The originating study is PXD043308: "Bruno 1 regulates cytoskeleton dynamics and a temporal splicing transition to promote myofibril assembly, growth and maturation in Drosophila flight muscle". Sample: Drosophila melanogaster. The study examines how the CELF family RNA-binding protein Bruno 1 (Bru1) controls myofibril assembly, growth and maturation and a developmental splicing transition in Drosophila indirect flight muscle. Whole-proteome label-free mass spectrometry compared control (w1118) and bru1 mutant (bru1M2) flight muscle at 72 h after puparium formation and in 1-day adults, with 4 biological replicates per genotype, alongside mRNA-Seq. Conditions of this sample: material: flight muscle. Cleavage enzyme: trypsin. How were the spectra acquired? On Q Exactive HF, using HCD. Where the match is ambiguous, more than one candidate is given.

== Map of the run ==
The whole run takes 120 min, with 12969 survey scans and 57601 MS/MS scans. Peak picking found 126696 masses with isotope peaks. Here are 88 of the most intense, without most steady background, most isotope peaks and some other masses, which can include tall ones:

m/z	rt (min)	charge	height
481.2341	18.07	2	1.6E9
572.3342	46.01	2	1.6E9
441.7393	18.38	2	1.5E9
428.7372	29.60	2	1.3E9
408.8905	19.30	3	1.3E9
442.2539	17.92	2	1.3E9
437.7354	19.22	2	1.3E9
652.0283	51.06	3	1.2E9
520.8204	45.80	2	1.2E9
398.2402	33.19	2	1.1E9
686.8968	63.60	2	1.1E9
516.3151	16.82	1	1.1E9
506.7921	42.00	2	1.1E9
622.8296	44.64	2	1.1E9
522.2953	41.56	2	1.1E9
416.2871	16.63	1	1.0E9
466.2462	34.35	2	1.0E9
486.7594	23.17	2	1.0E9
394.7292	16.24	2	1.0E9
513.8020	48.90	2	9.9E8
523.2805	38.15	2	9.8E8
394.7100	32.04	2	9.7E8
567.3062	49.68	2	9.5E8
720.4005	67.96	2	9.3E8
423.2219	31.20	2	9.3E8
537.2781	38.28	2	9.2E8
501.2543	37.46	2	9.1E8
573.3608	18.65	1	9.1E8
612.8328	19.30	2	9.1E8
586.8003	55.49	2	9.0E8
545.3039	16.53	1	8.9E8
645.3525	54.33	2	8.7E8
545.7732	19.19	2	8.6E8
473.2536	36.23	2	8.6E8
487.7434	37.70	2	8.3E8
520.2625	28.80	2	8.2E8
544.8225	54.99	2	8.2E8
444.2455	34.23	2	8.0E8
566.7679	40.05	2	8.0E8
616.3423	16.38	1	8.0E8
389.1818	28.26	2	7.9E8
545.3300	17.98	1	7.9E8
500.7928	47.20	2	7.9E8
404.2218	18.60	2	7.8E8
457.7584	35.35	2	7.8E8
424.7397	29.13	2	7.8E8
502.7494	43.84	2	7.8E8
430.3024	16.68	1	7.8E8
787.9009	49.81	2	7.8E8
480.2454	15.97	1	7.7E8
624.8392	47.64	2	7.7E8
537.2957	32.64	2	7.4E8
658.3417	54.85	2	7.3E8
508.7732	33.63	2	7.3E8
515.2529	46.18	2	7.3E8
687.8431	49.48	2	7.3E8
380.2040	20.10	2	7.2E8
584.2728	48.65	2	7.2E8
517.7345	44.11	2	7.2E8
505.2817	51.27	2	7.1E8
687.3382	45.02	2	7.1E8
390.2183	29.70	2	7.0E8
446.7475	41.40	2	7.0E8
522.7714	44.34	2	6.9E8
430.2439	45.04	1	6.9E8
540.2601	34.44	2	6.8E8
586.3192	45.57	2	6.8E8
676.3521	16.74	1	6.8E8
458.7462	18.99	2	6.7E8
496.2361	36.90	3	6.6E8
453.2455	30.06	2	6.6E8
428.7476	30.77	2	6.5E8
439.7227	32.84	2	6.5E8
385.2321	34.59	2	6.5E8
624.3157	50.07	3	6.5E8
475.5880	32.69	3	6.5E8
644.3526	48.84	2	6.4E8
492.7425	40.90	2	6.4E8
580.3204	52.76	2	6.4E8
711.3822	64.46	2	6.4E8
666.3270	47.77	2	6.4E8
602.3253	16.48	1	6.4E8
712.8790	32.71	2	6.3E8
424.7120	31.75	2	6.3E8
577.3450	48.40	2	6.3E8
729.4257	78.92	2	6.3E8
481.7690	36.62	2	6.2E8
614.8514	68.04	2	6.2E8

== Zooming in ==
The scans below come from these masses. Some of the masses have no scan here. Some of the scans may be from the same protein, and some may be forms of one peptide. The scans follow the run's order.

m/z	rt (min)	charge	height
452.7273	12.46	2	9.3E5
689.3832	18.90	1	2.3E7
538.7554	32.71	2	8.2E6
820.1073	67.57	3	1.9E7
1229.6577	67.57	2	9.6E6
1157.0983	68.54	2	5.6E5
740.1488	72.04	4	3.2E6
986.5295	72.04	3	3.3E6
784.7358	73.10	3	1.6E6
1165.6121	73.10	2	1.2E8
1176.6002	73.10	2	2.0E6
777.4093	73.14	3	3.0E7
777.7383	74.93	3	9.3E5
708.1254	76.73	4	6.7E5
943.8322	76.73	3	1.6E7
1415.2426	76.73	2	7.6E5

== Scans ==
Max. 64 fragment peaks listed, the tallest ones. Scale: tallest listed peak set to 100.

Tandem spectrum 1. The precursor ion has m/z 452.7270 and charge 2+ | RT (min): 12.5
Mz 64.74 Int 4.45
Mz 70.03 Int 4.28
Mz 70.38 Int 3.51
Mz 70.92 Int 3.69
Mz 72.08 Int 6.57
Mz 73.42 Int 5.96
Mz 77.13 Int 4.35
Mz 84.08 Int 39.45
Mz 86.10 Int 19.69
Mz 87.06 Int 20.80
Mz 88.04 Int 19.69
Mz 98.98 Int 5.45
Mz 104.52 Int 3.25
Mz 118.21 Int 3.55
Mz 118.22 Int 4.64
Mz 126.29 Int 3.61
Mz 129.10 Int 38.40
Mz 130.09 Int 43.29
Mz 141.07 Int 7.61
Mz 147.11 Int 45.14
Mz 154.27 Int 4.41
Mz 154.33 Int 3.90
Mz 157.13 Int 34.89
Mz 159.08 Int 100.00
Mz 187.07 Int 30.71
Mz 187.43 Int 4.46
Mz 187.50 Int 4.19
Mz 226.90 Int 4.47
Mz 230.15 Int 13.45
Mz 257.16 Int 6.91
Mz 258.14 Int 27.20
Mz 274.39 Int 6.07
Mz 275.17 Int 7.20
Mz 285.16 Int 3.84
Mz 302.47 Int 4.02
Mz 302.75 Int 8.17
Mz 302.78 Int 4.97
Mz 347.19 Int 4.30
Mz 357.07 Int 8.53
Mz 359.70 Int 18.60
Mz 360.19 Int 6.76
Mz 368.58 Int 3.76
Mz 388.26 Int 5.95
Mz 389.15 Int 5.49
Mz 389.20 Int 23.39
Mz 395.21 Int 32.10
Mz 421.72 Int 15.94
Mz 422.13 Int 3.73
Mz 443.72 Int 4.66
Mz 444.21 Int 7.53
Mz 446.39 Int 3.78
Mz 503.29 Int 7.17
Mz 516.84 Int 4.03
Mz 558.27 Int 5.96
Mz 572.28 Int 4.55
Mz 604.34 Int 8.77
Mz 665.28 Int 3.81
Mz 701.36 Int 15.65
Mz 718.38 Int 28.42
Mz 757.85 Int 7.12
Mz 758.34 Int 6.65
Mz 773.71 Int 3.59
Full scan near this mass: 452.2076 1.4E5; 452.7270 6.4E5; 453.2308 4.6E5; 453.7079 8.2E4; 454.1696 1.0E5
Peptide matches:
* DANTRAEK 99%
Annotated peaks: [(84.08, "immonium K-NH3"), (87.06, "immonium N"), (88.04, "a_1"), (129.10, "y_1-H2O"), (130.09, "y_1-NH3"), (147.11, "y_1"), (159.08, "a_2"), (187.07, "b_2"), (258.14, "y_2-H2O"), (347.19, "y_3"), (359.70, "y_6++"), (395.21, "y_7++"), (443.72, "parent-H2O++"), (444.21, "parent-NH3++"), (503.29, "y_4"), (558.27, "b_5"), (604.34, "y_5"), (701.36, "y_6-NH3"), (718.38, "y_6"), (758.34, "b_7")]

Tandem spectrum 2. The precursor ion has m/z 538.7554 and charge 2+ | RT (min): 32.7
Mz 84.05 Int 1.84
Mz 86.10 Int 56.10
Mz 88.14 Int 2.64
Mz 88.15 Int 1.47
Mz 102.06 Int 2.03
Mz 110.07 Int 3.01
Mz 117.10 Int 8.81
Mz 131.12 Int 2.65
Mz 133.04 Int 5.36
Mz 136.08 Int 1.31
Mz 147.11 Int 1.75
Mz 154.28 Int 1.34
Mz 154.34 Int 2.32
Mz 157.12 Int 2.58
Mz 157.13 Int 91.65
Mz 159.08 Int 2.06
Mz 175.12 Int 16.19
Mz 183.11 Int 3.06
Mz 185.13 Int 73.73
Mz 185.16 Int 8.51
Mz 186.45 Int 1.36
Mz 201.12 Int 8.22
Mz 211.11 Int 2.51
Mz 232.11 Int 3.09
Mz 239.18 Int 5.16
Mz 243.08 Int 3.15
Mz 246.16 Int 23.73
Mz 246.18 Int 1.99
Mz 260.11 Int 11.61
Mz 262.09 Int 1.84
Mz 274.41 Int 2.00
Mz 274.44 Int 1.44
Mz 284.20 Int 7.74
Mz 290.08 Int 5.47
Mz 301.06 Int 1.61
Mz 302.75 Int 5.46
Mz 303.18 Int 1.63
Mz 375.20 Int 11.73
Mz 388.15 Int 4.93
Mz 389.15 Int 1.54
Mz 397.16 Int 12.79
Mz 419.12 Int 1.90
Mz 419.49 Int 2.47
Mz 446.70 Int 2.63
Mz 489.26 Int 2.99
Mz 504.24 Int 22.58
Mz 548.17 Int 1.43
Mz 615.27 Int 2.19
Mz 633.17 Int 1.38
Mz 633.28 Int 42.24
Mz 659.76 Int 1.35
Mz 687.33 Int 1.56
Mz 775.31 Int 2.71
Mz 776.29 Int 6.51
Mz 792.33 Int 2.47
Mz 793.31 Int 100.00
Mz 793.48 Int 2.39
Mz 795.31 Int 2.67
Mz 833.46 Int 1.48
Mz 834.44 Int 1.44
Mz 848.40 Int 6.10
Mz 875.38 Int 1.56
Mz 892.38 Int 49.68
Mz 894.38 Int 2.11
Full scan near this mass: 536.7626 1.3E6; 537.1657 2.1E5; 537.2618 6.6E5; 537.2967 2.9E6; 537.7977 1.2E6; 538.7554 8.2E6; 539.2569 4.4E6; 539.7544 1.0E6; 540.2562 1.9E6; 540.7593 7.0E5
Peptide matches:
* ALVC(cam)EQ(deam)EAR 99%
Annotated peaks: [(84.05, "immonium E-H2O"), (86.10, "immonium L/I"), (102.06, "immonium E"), (133.04, "immonium C(cam)"), (157.13, "a_2"), (175.12, "y_1"), (185.13, "b_2"), (232.11, "int(VC(cam)-CO)"), (246.16, "y_2"), (260.11, "int(VC(cam))"), (262.09, "int(C(cam)E-CO)"), (284.20, "b_3"), (290.08, "int(C(cam)E)"), (375.20, "y_3"), (388.15, "y_6-H2O++"), (389.15, "int(VC(cam)E)"), (397.16, "y_6++"), (419.12, "int(C(cam)EQ(deam))"), (446.70, "y_7++"), (504.24, "y_4"), (548.17, "int(C(cam)EQ(deam)E)"), (615.27, "y_5-H2O"), (633.28, "y_5"), (775.31, "y_6-H2O"), (776.29, "y_6-NH3"), (793.31, "y_6"), (892.38, "y_7")]

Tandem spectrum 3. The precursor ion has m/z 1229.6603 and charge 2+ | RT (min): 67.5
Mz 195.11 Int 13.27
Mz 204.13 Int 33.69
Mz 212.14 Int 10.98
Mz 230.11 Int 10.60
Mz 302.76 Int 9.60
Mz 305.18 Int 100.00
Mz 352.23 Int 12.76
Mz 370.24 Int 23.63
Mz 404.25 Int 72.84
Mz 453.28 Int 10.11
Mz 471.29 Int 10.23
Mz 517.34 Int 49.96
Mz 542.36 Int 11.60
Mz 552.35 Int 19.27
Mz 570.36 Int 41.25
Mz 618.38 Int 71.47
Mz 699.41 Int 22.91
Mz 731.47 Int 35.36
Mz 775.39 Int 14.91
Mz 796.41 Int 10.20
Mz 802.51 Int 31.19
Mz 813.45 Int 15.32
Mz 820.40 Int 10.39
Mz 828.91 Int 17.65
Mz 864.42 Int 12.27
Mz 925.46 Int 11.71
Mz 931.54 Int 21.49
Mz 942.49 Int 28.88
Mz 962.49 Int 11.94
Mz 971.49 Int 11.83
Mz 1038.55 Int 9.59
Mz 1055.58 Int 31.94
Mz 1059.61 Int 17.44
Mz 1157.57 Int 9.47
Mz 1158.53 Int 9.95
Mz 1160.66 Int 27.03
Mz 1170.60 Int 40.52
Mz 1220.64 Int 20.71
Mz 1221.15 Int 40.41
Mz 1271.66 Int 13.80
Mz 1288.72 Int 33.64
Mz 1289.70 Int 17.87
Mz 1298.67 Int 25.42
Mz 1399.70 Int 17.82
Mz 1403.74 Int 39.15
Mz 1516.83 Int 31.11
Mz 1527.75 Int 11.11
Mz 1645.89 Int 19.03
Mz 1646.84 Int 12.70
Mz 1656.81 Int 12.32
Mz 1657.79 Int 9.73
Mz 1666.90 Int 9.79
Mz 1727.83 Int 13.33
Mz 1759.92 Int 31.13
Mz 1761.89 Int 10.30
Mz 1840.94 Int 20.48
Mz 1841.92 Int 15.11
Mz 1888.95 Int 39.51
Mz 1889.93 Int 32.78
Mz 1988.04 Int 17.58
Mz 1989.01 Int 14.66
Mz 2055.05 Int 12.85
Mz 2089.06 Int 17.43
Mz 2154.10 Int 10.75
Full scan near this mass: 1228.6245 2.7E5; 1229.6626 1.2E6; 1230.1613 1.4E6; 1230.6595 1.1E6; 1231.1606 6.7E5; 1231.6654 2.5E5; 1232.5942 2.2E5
Peptide matches:
* KIQTVENELDQTQEALTLVTGK 99%
Annotated peaks: [(204.13, "y_2"), (230.11, "int(QT)"), (305.18, "y_3"), (352.23, "b_3-H2O"), (370.24, "b_3"), (404.25, "y_4"), (453.28, "b_4-H2O"), (471.29, "b_4"), (517.34, "y_5"), (542.36, "a_5"), (552.35, "b_5-H2O"), (570.36, "b_5"), (618.38, "y_6"), (699.41, "b_6"), (731.47, "y_7"), (796.41, "b_7-NH3"), (802.51, "y_8"), (813.45, "b_7"), (820.40, "b_14-NH3++"), (828.91, "b_14++"), (864.42, "b_15++"), (925.46, "b_8-NH3"), (931.54, "y_9"), (942.49, "b_8"), (962.49, "b_17-H2O++"), (971.49, "b_17++"), (1038.55, "b_9-NH3"), (1055.58, "b_9"), (1059.61, "y_10"), (1160.66, "y_11"), (1170.60, "b_10"), (1220.64, "parent-H2O++"), (1221.15, "parent-NH3++"), (1271.66, "y_12-NH3"), (1288.72, "y_12"), (1298.67, "b_11"), (1399.70, "b_12"), (1403.74, "y_13"), (1516.83, "y_14"), (1527.75, "b_13"), (1645.89, "y_15"), (1656.81, "b_14"), (1727.83, "b_15"), (1759.92, "y_16"), (1840.94, "b_16"), (1888.95, "y_17"), (1988.04, "y_18"), (2055.05, "b_18"), (2089.06, "y_19"), (2154.10, "b_19")]

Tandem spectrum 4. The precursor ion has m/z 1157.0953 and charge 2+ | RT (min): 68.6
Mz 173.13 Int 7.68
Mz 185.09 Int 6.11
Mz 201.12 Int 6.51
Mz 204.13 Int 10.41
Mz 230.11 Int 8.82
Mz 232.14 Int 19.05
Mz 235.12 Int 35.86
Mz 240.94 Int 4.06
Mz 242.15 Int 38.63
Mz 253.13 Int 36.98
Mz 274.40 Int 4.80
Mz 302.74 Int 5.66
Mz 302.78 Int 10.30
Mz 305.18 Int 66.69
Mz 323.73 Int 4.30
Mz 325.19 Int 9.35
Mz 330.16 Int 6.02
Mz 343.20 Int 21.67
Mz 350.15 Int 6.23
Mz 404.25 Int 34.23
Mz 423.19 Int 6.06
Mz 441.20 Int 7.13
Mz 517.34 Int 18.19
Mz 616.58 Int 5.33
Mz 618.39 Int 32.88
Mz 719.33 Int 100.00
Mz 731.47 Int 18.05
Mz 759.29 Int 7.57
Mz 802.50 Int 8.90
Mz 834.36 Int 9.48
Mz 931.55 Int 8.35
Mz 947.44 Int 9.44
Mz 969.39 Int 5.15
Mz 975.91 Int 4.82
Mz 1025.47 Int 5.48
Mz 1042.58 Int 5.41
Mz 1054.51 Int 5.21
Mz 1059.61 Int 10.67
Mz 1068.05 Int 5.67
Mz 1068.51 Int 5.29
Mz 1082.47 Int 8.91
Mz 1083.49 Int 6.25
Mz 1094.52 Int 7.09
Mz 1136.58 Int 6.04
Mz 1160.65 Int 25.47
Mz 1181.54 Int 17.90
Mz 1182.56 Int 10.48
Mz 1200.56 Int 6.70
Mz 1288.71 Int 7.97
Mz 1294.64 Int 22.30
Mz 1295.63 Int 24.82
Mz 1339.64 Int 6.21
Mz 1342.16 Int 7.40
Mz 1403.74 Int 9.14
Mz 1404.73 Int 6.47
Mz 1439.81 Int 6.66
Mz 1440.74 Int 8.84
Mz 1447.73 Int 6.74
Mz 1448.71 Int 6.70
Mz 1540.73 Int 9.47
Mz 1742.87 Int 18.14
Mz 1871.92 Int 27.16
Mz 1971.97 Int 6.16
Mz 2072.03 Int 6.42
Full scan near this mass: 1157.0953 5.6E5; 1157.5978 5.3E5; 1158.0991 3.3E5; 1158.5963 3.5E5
Relative to scan 3, the neutral mass is about 145.13 Da lighter. The peaks in common include scan 3's y_6, y_7, y_8, y_9, y_10, y_11, y_12 and y_13. Moved by the same mass: scan 3's b_10 to 1025.47 (b_9 here).
Peptide matches:
* IQTVEN(-nh3)ELDQTQEALTLVTGK 70%
* something unlisted 30%
Annotated peaks: [(173.13, "int(TV-CO)"), (201.12, "int(TV)"), (204.13, "y_2"), (230.11, "int(QT)"), (242.15, "b_2"), (305.18, "y_3"), (325.19, "b_3-H2O"), (343.20, "b_3"), (404.25, "y_4"), (517.34, "y_5"), (618.39, "y_6"), (731.47, "y_7"), (802.50, "y_8"), (931.55, "y_9"), (1025.47, "b_9"), (1042.58, "y_10-NH3"), (1059.61, "y_10"), (1160.65, "y_11"), (1288.71, "y_12"), (1403.74, "y_13"), (1742.87, "y_16"), (1871.92, "y_17"), (2072.03, "y_19")]

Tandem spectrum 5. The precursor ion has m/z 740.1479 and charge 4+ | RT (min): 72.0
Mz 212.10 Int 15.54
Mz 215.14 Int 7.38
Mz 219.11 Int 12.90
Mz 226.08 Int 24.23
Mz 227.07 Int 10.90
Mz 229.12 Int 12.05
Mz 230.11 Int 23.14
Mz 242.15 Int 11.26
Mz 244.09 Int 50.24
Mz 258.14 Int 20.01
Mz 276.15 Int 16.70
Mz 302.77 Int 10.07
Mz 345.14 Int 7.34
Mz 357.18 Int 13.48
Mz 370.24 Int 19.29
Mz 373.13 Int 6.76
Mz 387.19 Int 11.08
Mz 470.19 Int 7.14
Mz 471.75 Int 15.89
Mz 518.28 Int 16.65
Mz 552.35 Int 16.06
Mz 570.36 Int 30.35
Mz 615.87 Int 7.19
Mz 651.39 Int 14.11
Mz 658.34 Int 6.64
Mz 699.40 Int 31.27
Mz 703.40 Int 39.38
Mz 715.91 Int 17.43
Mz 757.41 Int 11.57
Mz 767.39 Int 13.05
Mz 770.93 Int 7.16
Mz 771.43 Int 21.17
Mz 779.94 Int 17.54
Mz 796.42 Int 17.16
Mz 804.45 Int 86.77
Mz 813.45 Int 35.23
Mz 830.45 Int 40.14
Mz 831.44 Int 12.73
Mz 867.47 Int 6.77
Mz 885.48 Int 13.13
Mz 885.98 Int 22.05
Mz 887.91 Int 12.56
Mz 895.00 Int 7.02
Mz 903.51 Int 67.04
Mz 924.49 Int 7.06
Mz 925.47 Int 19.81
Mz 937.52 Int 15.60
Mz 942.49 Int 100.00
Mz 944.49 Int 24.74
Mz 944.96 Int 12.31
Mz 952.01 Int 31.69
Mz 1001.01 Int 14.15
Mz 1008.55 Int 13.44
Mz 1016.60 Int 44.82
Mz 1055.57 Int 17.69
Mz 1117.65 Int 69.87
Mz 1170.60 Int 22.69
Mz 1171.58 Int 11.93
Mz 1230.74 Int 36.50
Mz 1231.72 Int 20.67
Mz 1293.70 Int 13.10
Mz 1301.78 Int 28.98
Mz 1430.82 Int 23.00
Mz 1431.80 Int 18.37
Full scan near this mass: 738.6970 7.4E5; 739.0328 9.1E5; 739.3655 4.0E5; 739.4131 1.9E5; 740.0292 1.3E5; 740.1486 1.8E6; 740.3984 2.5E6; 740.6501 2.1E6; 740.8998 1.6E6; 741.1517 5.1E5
Against scan 3, the neutral mass is about 499.26 Da heavier. Shared peaks include that scan's b_3, b_5, b_6, b_7, b_8, b_9 and b_10. Moved by the same mass: that scan's y_2 to 703.40 (y_6 here), y_3 to 804.45 (y_7 here), y_4 to 903.51 (y_8 here), y_5 to 1016.60 (y_9 here), y_6 to 1117.65 (y_10 here).
Peptide matches:
* KIQTVENELDQTQEALTLVTGKLEEK 99%
Annotated peaks: [(212.10, "int(QT-H2O)"), (215.14, "int(LT)"), (226.08, "int(EN-H2O)"), (229.12, "int(VE)"), (230.11, "int(QT)"), (242.15, "int(IQ)"), (244.09, "int(EN)"), (258.14, "y_2-H2O"), (276.15, "y_2"), (345.14, "int(DQT)"), (357.18, "int(NEL)"), (370.24, "b_3"), (373.13, "int(ENE)"), (387.19, "y_3-H2O"), (471.75, "b_8++"), (518.28, "y_4"), (552.35, "b_5-H2O"), (570.36, "b_5"), (615.87, "y_11++"), (651.39, "y_12++"), (699.40, "b_6"), (703.40, "y_6"), (715.91, "y_13++"), (770.93, "y_14-H2O++"), (771.43, "y_14-NH3++"), (779.94, "y_14++"), (796.42, "b_7-NH3"), (804.45, "y_7"), (813.45, "b_7"), (830.45, "y_15++"), (885.48, "y_16-H2O++"), (885.98, "y_16-NH3++"), (903.51, "y_8"), (924.49, "b_8-H2O"), (925.47, "b_8-NH3"), (942.49, "b_8"), (952.01, "y_17++"), (1008.55, "y_18++"), (1016.60, "y_9"), (1055.57, "b_9"), (1117.65, "y_10"), (1170.60, "b_10"), (1230.74, "y_11"), (1301.78, "y_12"), (1430.82, "y_13")]

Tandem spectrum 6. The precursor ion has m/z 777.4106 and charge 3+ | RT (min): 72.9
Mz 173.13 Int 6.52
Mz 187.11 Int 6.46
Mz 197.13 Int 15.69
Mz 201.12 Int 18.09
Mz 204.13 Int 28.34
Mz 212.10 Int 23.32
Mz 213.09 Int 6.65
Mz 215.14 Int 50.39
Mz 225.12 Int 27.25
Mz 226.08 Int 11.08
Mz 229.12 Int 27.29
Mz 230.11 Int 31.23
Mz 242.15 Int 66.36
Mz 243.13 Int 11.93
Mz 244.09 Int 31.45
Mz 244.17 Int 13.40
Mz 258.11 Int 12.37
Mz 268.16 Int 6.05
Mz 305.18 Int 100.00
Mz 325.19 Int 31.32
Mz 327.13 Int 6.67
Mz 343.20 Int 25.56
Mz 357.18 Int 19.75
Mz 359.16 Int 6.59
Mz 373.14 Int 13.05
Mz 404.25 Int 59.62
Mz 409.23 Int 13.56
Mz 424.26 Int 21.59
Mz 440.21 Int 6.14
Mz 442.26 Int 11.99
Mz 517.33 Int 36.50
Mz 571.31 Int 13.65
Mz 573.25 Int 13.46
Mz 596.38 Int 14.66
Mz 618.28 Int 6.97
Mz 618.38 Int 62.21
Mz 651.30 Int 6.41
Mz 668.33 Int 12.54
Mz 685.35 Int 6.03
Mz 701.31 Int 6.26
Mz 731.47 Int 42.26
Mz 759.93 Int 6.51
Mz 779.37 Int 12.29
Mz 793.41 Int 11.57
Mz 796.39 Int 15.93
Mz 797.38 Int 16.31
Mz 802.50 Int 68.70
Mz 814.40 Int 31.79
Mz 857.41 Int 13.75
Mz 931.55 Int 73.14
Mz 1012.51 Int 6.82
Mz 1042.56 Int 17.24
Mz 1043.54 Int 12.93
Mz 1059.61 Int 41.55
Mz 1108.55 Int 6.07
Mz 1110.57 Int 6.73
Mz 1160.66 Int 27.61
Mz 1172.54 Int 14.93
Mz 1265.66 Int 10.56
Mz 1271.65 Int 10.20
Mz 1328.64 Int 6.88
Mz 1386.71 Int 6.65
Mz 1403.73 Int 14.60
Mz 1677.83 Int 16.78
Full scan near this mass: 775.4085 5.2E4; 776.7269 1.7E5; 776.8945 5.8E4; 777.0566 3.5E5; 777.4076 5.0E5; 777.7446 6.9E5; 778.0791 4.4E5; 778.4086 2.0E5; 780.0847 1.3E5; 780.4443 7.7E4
Relative to scan 3, the neutral mass is about 128.10 Da lighter. Shared peaks include that scan's y_5, y_6, y_7, y_8, y_9, y_10, y_11 and y_13. Moved by the same mass: that scan's b_3 to 242.15 (b_2 here), b_4 to 343.20 (b_3 here), b_5 to 442.26 (b_4 here), b_6 to 571.31 (b_5 here), b_7 to 685.35 (b_6 here).
Peptide matches:
* IQTVENELDQTQEALTLVTGK 99%
Annotated peaks: [(173.13, "int(TV-CO)"), (187.11, "y_2-NH3"), (197.13, "int(LT-H2O)"), (201.12, "int(TV)"), (204.13, "y_2"), (212.10, "int(QT-H2O)"), (215.14, "int(LT)"), (225.12, "b_2-NH3"), (226.08, "int(EN-H2O)"), (229.12, "int(VE)"), (230.11, "int(QT)"), (242.15, "b_2"), (243.13, "int(EL)"), (244.09, "int(EN)"), (258.11, "int(QE)"), (305.18, "y_3"), (325.19, "b_3-H2O"), (343.20, "b_3"), (357.18, "int(NEL)"), (359.16, "int(TQE)"), (373.14, "int(ENE)"), (404.25, "y_4"), (424.26, "b_4-H2O"), (442.26, "b_4"), (517.33, "y_5"), (571.31, "b_5"), (618.38, "y_6"), (668.33, "b_6-NH3"), (685.35, "b_6"), (731.47, "y_7"), (796.39, "b_7-H2O"), (802.50, "y_8"), (814.40, "b_7"), (931.55, "y_9"), (1059.61, "y_10"), (1160.66, "y_11"), (1386.71, "y_13-NH3"), (1403.73, "y_13")]

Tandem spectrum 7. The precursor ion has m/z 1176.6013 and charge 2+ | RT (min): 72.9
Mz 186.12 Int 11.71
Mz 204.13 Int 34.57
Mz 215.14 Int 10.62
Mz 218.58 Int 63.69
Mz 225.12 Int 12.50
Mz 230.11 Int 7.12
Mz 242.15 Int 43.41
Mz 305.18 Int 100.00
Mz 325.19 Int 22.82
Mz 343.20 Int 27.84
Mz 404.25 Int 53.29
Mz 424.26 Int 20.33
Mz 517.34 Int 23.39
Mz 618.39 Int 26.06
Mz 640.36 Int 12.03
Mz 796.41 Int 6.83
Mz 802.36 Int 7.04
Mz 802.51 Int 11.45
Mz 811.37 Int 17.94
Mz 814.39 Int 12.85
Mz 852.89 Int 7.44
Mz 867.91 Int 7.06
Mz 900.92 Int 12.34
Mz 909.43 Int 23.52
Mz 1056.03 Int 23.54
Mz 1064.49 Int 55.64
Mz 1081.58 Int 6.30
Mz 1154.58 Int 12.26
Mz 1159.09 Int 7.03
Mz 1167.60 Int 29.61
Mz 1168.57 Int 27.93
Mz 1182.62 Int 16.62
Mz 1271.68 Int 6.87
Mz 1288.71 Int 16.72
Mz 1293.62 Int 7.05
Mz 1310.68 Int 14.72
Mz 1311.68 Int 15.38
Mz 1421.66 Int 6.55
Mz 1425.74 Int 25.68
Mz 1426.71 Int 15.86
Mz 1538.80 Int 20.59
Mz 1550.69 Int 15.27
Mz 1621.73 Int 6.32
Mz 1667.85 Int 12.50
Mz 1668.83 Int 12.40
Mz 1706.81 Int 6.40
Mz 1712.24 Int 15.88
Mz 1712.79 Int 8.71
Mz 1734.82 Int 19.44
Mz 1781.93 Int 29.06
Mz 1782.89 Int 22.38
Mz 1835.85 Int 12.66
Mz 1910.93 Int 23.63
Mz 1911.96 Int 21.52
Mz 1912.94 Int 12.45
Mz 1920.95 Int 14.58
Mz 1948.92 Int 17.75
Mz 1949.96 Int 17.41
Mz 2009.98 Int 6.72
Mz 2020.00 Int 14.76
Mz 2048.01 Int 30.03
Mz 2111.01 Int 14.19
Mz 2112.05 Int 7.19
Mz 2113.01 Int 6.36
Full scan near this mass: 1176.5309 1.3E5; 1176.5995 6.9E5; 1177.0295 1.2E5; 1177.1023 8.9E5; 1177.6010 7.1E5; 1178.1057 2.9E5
Compared with scan 6, this peptide measures about 21.98 Da heavier. The peaks in common include that scan's b_3, b_7, y_2, y_3, y_4, y_5, y_6 and y_8. Moved by the same mass: scan 6's y_13 to 1425.74.
Peptide matches:
* IQTVENELDQTQEALTLVTGK with a sodium ion in place of a proton (+21.982 Da); the site is not settled 90%
Annotated peaks: [(186.12, "y_2-H2O"), (204.13, "y_2"), (215.14, "int(LT)"), (225.12, "b_2-NH3"), (230.11, "int(QT)"), (242.15, "b_2"), (305.18, "y_3"), (325.19, "b_3-H2O"), (343.20, "b_3"), (404.25, "y_4"), (424.26, "b_4-H2O"), (517.34, "y_5"), (618.39, "y_6"), (802.51, "y_8"), (814.39, "b_7"), (1056.03, "y_19++"), (1064.49, "b_9"), (1167.60, "parent-H2O++"), (1271.68, "y_12-NH3"), (1288.71, "y_12"), (1421.66, "b_12"), (1425.74, "y_13"), (1538.80, "y_14"), (1550.69, "b_13"), (1621.73, "b_14"), (1667.85, "y_15"), (1706.81, "a_15"), (1734.82, "b_15"), (1835.85, "b_16"), (1910.93, "y_17"), (1920.95, "a_17"), (1948.92, "b_17"), (2009.98, "y_18"), (2048.01, "b_18")]

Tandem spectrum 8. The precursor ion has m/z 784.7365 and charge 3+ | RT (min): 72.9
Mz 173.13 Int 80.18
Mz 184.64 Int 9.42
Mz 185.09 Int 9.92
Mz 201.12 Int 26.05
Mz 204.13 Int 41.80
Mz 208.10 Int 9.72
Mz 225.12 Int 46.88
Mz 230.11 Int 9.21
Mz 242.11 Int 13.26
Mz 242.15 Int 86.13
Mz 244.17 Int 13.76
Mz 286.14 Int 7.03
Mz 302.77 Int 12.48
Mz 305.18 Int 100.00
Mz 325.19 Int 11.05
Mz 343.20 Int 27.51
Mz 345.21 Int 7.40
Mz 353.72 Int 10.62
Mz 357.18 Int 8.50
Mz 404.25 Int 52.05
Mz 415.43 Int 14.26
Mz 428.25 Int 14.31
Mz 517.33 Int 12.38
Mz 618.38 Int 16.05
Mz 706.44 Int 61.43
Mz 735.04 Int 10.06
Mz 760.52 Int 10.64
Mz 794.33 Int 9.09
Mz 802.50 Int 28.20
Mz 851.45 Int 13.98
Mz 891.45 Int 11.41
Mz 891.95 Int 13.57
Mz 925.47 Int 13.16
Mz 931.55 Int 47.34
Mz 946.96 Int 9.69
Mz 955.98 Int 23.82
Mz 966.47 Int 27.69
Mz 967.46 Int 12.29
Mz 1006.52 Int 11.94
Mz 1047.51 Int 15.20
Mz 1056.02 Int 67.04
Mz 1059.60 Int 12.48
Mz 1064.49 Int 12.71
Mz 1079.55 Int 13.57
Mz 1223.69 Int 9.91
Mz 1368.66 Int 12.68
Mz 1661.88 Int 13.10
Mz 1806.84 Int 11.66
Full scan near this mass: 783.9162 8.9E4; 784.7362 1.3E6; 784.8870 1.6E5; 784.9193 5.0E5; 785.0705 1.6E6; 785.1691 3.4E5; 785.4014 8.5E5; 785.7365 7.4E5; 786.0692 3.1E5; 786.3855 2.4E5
Same neutral mass as scan 7, at another charge and at about the same time. A modification may sit on another residue here, which would move the fragments between the two sites. Shared peaks include that scan's b_9, y_2, y_3, y_4, y_5, y_6, y_8 and y_19++.
Peptide matches:
* IQTVENELDQTQEALTLVTGK with a sodium ion in place of a proton (+21.982 Da); the site is not settled 90%
Annotated peaks: [(173.13, "int(TV-CO)"), (201.12, "int(TV)"), (204.13, "y_2"), (225.12, "b_2-NH3"), (230.11, "int(QT)"), (242.15, "b_2"), (305.18, "y_3"), (325.19, "b_3-H2O"), (343.20, "b_3"), (357.18, "int(LDQ)"), (404.25, "y_4"), (517.33, "y_5"), (618.38, "y_6"), (802.50, "y_8"), (891.45, "y_16++"), (891.95, "y_16++ M+1"), (931.55, "y_9"), (946.96, "y_17-H2O++"), (955.98, "y_17++"), (1047.51, "y_19-NH3++"), (1056.02, "y_19++"), (1059.60, "y_10"), (1064.49, "b_9")]

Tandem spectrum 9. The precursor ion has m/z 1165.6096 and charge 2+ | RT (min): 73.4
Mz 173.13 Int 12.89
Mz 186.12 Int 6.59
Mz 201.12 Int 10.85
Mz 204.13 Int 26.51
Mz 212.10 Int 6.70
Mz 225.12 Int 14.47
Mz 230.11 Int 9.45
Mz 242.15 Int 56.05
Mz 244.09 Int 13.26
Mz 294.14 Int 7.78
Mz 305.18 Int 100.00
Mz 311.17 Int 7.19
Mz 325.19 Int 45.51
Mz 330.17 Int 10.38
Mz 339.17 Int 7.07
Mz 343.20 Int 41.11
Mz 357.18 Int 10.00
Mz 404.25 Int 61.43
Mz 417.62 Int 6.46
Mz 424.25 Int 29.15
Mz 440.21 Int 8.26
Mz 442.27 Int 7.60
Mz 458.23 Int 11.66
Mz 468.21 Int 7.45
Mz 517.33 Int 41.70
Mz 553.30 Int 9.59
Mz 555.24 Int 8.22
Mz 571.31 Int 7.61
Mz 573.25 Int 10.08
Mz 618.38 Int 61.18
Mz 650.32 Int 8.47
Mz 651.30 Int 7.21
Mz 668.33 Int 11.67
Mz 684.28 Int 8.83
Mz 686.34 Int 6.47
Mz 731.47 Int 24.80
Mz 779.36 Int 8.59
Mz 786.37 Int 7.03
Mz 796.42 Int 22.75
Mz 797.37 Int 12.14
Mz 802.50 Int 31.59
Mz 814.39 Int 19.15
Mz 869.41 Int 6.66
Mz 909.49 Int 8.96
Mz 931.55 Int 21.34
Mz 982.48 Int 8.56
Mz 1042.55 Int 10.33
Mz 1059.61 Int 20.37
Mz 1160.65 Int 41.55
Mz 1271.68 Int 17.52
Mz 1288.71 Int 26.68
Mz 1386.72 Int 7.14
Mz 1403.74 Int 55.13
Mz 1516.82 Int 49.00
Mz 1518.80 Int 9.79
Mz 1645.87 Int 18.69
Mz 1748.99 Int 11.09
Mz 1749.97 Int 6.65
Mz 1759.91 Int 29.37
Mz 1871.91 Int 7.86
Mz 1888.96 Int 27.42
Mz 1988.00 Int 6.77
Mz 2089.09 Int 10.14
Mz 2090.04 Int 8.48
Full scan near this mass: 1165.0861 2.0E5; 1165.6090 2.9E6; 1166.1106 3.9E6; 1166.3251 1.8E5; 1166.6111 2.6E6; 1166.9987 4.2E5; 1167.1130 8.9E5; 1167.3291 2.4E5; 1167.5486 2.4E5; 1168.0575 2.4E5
The same neutral mass as scan 6, in a different charge state. Recurring here: scan 6's y_5, y_6, y_7, y_8, y_9, y_10, y_11 and y_13.
Peptide matches:
* IQTVENELDQTQEALTLVTGK 99%
Annotated peaks: [(173.13, "int(TV-CO)"), (186.12, "y_2-H2O"), (201.12, "int(TV)"), (204.13, "y_2"), (212.10, "int(QT-H2O)"), (225.12, "b_2-NH3"), (230.11, "int(QT)"), (242.15, "b_2"), (244.09, "int(EN)"), (305.18, "y_3"), (325.19, "b_3-H2O"), (330.17, "int(TVE)"), (339.17, "int(NEL-H2O)"), (343.20, "b_3"), (357.18, "int(NEL)"), (404.25, "y_4"), (424.25, "b_4-H2O"), (442.27, "b_4"), (458.23, "int(QTVE)"), (517.33, "y_5"), (553.30, "b_5-H2O"), (571.31, "b_5"), (618.38, "y_6"), (668.33, "b_6-NH3"), (731.47, "y_7"), (797.37, "b_7-NH3"), (802.50, "y_8"), (814.39, "b_7"), (931.55, "y_9"), (1059.61, "y_10"), (1160.65, "y_11"), (1271.68, "y_12-NH3"), (1288.71, "y_12"), (1386.72, "y_13-NH3"), (1403.74, "y_13"), (1516.82, "y_14"), (1645.87, "y_15"), (1759.91, "y_16"), (1888.96, "y_17")]

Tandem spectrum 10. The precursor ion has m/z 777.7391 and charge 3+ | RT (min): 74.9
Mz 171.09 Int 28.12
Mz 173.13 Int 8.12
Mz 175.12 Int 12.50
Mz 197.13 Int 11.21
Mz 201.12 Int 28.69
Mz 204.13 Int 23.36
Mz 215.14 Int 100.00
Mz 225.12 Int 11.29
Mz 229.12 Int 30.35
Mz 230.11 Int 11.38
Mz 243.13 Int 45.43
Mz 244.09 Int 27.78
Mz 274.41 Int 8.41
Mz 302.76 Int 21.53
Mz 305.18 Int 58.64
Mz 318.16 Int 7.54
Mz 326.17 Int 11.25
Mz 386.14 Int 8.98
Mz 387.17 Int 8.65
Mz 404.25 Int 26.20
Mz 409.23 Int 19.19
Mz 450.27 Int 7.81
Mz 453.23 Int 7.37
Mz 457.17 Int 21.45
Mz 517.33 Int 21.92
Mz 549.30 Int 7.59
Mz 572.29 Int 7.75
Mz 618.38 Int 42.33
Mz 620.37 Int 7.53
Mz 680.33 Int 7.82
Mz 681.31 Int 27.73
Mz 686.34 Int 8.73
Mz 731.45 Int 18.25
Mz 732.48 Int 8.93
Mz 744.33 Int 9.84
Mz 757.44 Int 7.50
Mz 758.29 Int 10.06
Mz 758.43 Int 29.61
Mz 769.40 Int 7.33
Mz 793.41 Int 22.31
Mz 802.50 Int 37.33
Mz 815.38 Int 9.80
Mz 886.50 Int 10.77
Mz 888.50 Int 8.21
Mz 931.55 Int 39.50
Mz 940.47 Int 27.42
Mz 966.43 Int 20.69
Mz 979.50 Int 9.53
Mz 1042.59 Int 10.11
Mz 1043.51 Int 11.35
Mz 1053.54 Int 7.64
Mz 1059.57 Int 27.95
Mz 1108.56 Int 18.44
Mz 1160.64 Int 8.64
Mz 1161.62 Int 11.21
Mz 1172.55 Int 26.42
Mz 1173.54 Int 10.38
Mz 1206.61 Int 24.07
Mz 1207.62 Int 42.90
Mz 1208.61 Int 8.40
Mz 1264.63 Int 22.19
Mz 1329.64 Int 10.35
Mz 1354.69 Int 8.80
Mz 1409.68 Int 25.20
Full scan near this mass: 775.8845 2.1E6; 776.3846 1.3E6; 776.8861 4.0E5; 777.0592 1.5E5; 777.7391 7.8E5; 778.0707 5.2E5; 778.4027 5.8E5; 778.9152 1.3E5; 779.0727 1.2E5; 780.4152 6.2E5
Compared with scan 6, the neutral mass is about 0.99 Da heavier. The peaks in common include that scan's y_2, y_3, y_4, y_5, y_6, y_8, y_9 and y_11. Moved by the same mass: that scan's b_2 to 243.13, b_5 to 572.29, b_6 to 686.34, b_7 to 815.38.
Peptide matches:
* IQ(deam)TVENELDQTQEALTLVTGK 95%
Annotated peaks: [(173.13, "int(TV-CO)"), (201.12, "int(TV)"), (204.13, "y_2"), (215.14, "a_2"), (225.12, "b_2-H2O"), (229.12, "int(VE)"), (230.11, "int(QT)"), (243.13, "b_2"), (244.09, "int(EN)"), (305.18, "y_3"), (326.17, "b_3-H2O"), (404.25, "y_4"), (517.33, "y_5"), (572.29, "b_5"), (618.38, "y_6"), (686.34, "b_6"), (802.50, "y_8"), (815.38, "b_7"), (931.55, "y_9"), (1042.59, "y_10-NH3"), (1160.64, "y_11")]

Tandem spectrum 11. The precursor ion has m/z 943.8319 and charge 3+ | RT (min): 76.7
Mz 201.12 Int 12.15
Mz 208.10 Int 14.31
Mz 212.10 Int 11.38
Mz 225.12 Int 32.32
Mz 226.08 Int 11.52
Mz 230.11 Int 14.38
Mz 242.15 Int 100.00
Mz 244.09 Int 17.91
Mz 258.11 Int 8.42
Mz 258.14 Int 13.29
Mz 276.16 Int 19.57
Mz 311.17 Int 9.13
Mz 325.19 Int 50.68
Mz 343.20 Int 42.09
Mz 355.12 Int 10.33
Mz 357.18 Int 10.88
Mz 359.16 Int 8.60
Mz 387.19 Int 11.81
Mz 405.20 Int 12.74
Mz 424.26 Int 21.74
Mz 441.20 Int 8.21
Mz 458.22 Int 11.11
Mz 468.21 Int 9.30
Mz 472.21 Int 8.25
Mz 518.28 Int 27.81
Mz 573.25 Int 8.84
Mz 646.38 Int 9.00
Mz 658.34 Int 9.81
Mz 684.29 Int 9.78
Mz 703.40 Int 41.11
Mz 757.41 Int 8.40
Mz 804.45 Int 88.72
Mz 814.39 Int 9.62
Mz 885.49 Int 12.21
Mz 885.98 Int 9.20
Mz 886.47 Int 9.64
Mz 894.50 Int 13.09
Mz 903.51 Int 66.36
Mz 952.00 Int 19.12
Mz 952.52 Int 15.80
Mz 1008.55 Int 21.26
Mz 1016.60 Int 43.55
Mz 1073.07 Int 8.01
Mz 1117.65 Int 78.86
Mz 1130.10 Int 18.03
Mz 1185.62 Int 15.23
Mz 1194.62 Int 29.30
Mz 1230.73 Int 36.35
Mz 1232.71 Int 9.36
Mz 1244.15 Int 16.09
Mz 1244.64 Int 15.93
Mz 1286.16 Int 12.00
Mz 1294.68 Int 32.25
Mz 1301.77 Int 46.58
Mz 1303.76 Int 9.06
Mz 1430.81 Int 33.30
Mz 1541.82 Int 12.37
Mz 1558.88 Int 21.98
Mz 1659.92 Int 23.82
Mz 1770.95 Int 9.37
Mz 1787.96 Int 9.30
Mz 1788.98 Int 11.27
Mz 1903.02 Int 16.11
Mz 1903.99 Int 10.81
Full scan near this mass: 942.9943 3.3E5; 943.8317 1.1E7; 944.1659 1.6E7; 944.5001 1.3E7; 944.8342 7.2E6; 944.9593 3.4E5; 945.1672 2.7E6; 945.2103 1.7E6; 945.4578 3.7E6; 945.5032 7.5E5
Against scan 5, this peptide measures about 128.09 Da lighter. The peaks in common include scan 5's y_8, y_9, y_10, y_11, y_12, y_13, y_17++ and y_18++. Moved by the same mass: scan 5's b_3 to 242.15 (b_2 here), b_8 to 814.39 (b_7 here).
Peptide matches:
* IQTVENELDQTQEALTLVTGKLEEK 99%
Annotated peaks: [(201.12, "int(TV)"), (212.10, "int(QT-H2O)"), (225.12, "b_2-NH3"), (226.08, "int(EN-H2O)"), (230.11, "int(QT)"), (242.15, "b_2"), (244.09, "int(EN)"), (258.11, "int(QE)"), (258.14, "y_2-H2O"), (276.16, "y_2"), (325.19, "b_3-H2O"), (343.20, "b_3"), (357.18, "int(NEL)"), (359.16, "int(TQE)"), (387.19, "y_3-H2O"), (405.20, "y_3"), (424.26, "b_4-H2O"), (458.22, "int(QTVE)"), (472.21, "int(VENE)"), (518.28, "y_4"), (646.38, "y_5"), (703.40, "y_6"), (804.45, "y_7"), (814.39, "b_7"), (885.49, "y_8-H2O"), (885.98, "y_16-NH3++"), (894.50, "y_16++"), (903.51, "y_8"), (952.00, "y_17++"), (1008.55, "y_18++"), (1016.60, "y_9"), (1073.07, "y_19++"), (1117.65, "y_10"), (1130.10, "y_20++"), (1185.62, "y_21-H2O++"), (1194.62, "y_21++"), (1230.73, "y_11"), (1244.15, "y_22++"), (1286.16, "y_23-NH3++"), (1294.68, "y_23++"), (1301.77, "y_12"), (1430.81, "y_13"), (1541.82, "y_14-NH3"), (1558.88, "y_14"), (1659.92, "y_15"), (1770.95, "y_16-NH3"), (1787.96, "y_16"), (1788.98, "y_16 M+1"), (1903.02, "y_17")]

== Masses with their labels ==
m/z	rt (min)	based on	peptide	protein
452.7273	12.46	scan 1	DANTRAEK	Tm1
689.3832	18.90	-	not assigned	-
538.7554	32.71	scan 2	ALVC(cam)EQ(deam)EAR	Tm1
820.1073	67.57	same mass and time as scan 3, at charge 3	KIQTVENELDQTQEALTLVTGK	Tm1
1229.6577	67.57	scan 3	KIQTVENELDQTQEALTLVTGK	Tm1
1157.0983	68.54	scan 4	IQTVEN(-nh3)ELDQTQEALTLVTGK (uncertain)	Tm1, if the peptide is right
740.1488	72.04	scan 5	KIQTVENELDQTQEALTLVTGKLEEK	Tm1
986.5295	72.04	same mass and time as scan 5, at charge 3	KIQTVENELDQTQEALTLVTGKLEEK	Tm1
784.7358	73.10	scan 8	IQTVENELDQTQEALTLVTGK + a sodium ion in place of a proton (+21.982 Da) (site open)	Tm1
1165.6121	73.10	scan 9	IQTVENELDQTQEALTLVTGK	Tm1
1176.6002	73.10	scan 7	IQTVENELDQTQEALTLVTGK + a sodium ion in place of a proton (+21.982 Da) (site open)	Tm1
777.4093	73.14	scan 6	IQTVENELDQTQEALTLVTGK	Tm1
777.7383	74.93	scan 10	IQ(deam)TVENELDQTQEALTLVTGK	Tm1
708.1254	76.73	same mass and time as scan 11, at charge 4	IQTVENELDQTQEALTLVTGKLEEK	Tm1
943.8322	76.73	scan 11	IQTVENELDQTQEALTLVTGKLEEK	Tm1
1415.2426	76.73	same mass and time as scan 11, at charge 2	IQTVENELDQTQEALTLVTGKLEEK	Tm1

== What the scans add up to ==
- Scans 1, 2, 3, 5, 6, 7, 8, 9, 10 and 11: 6 peptides of Tropomyosin-1, isoforms 33/34 (Tm1, P49455). These scans cover residues 22-38 and 49-74 of its 518 residues. Scan 4 may belong here too.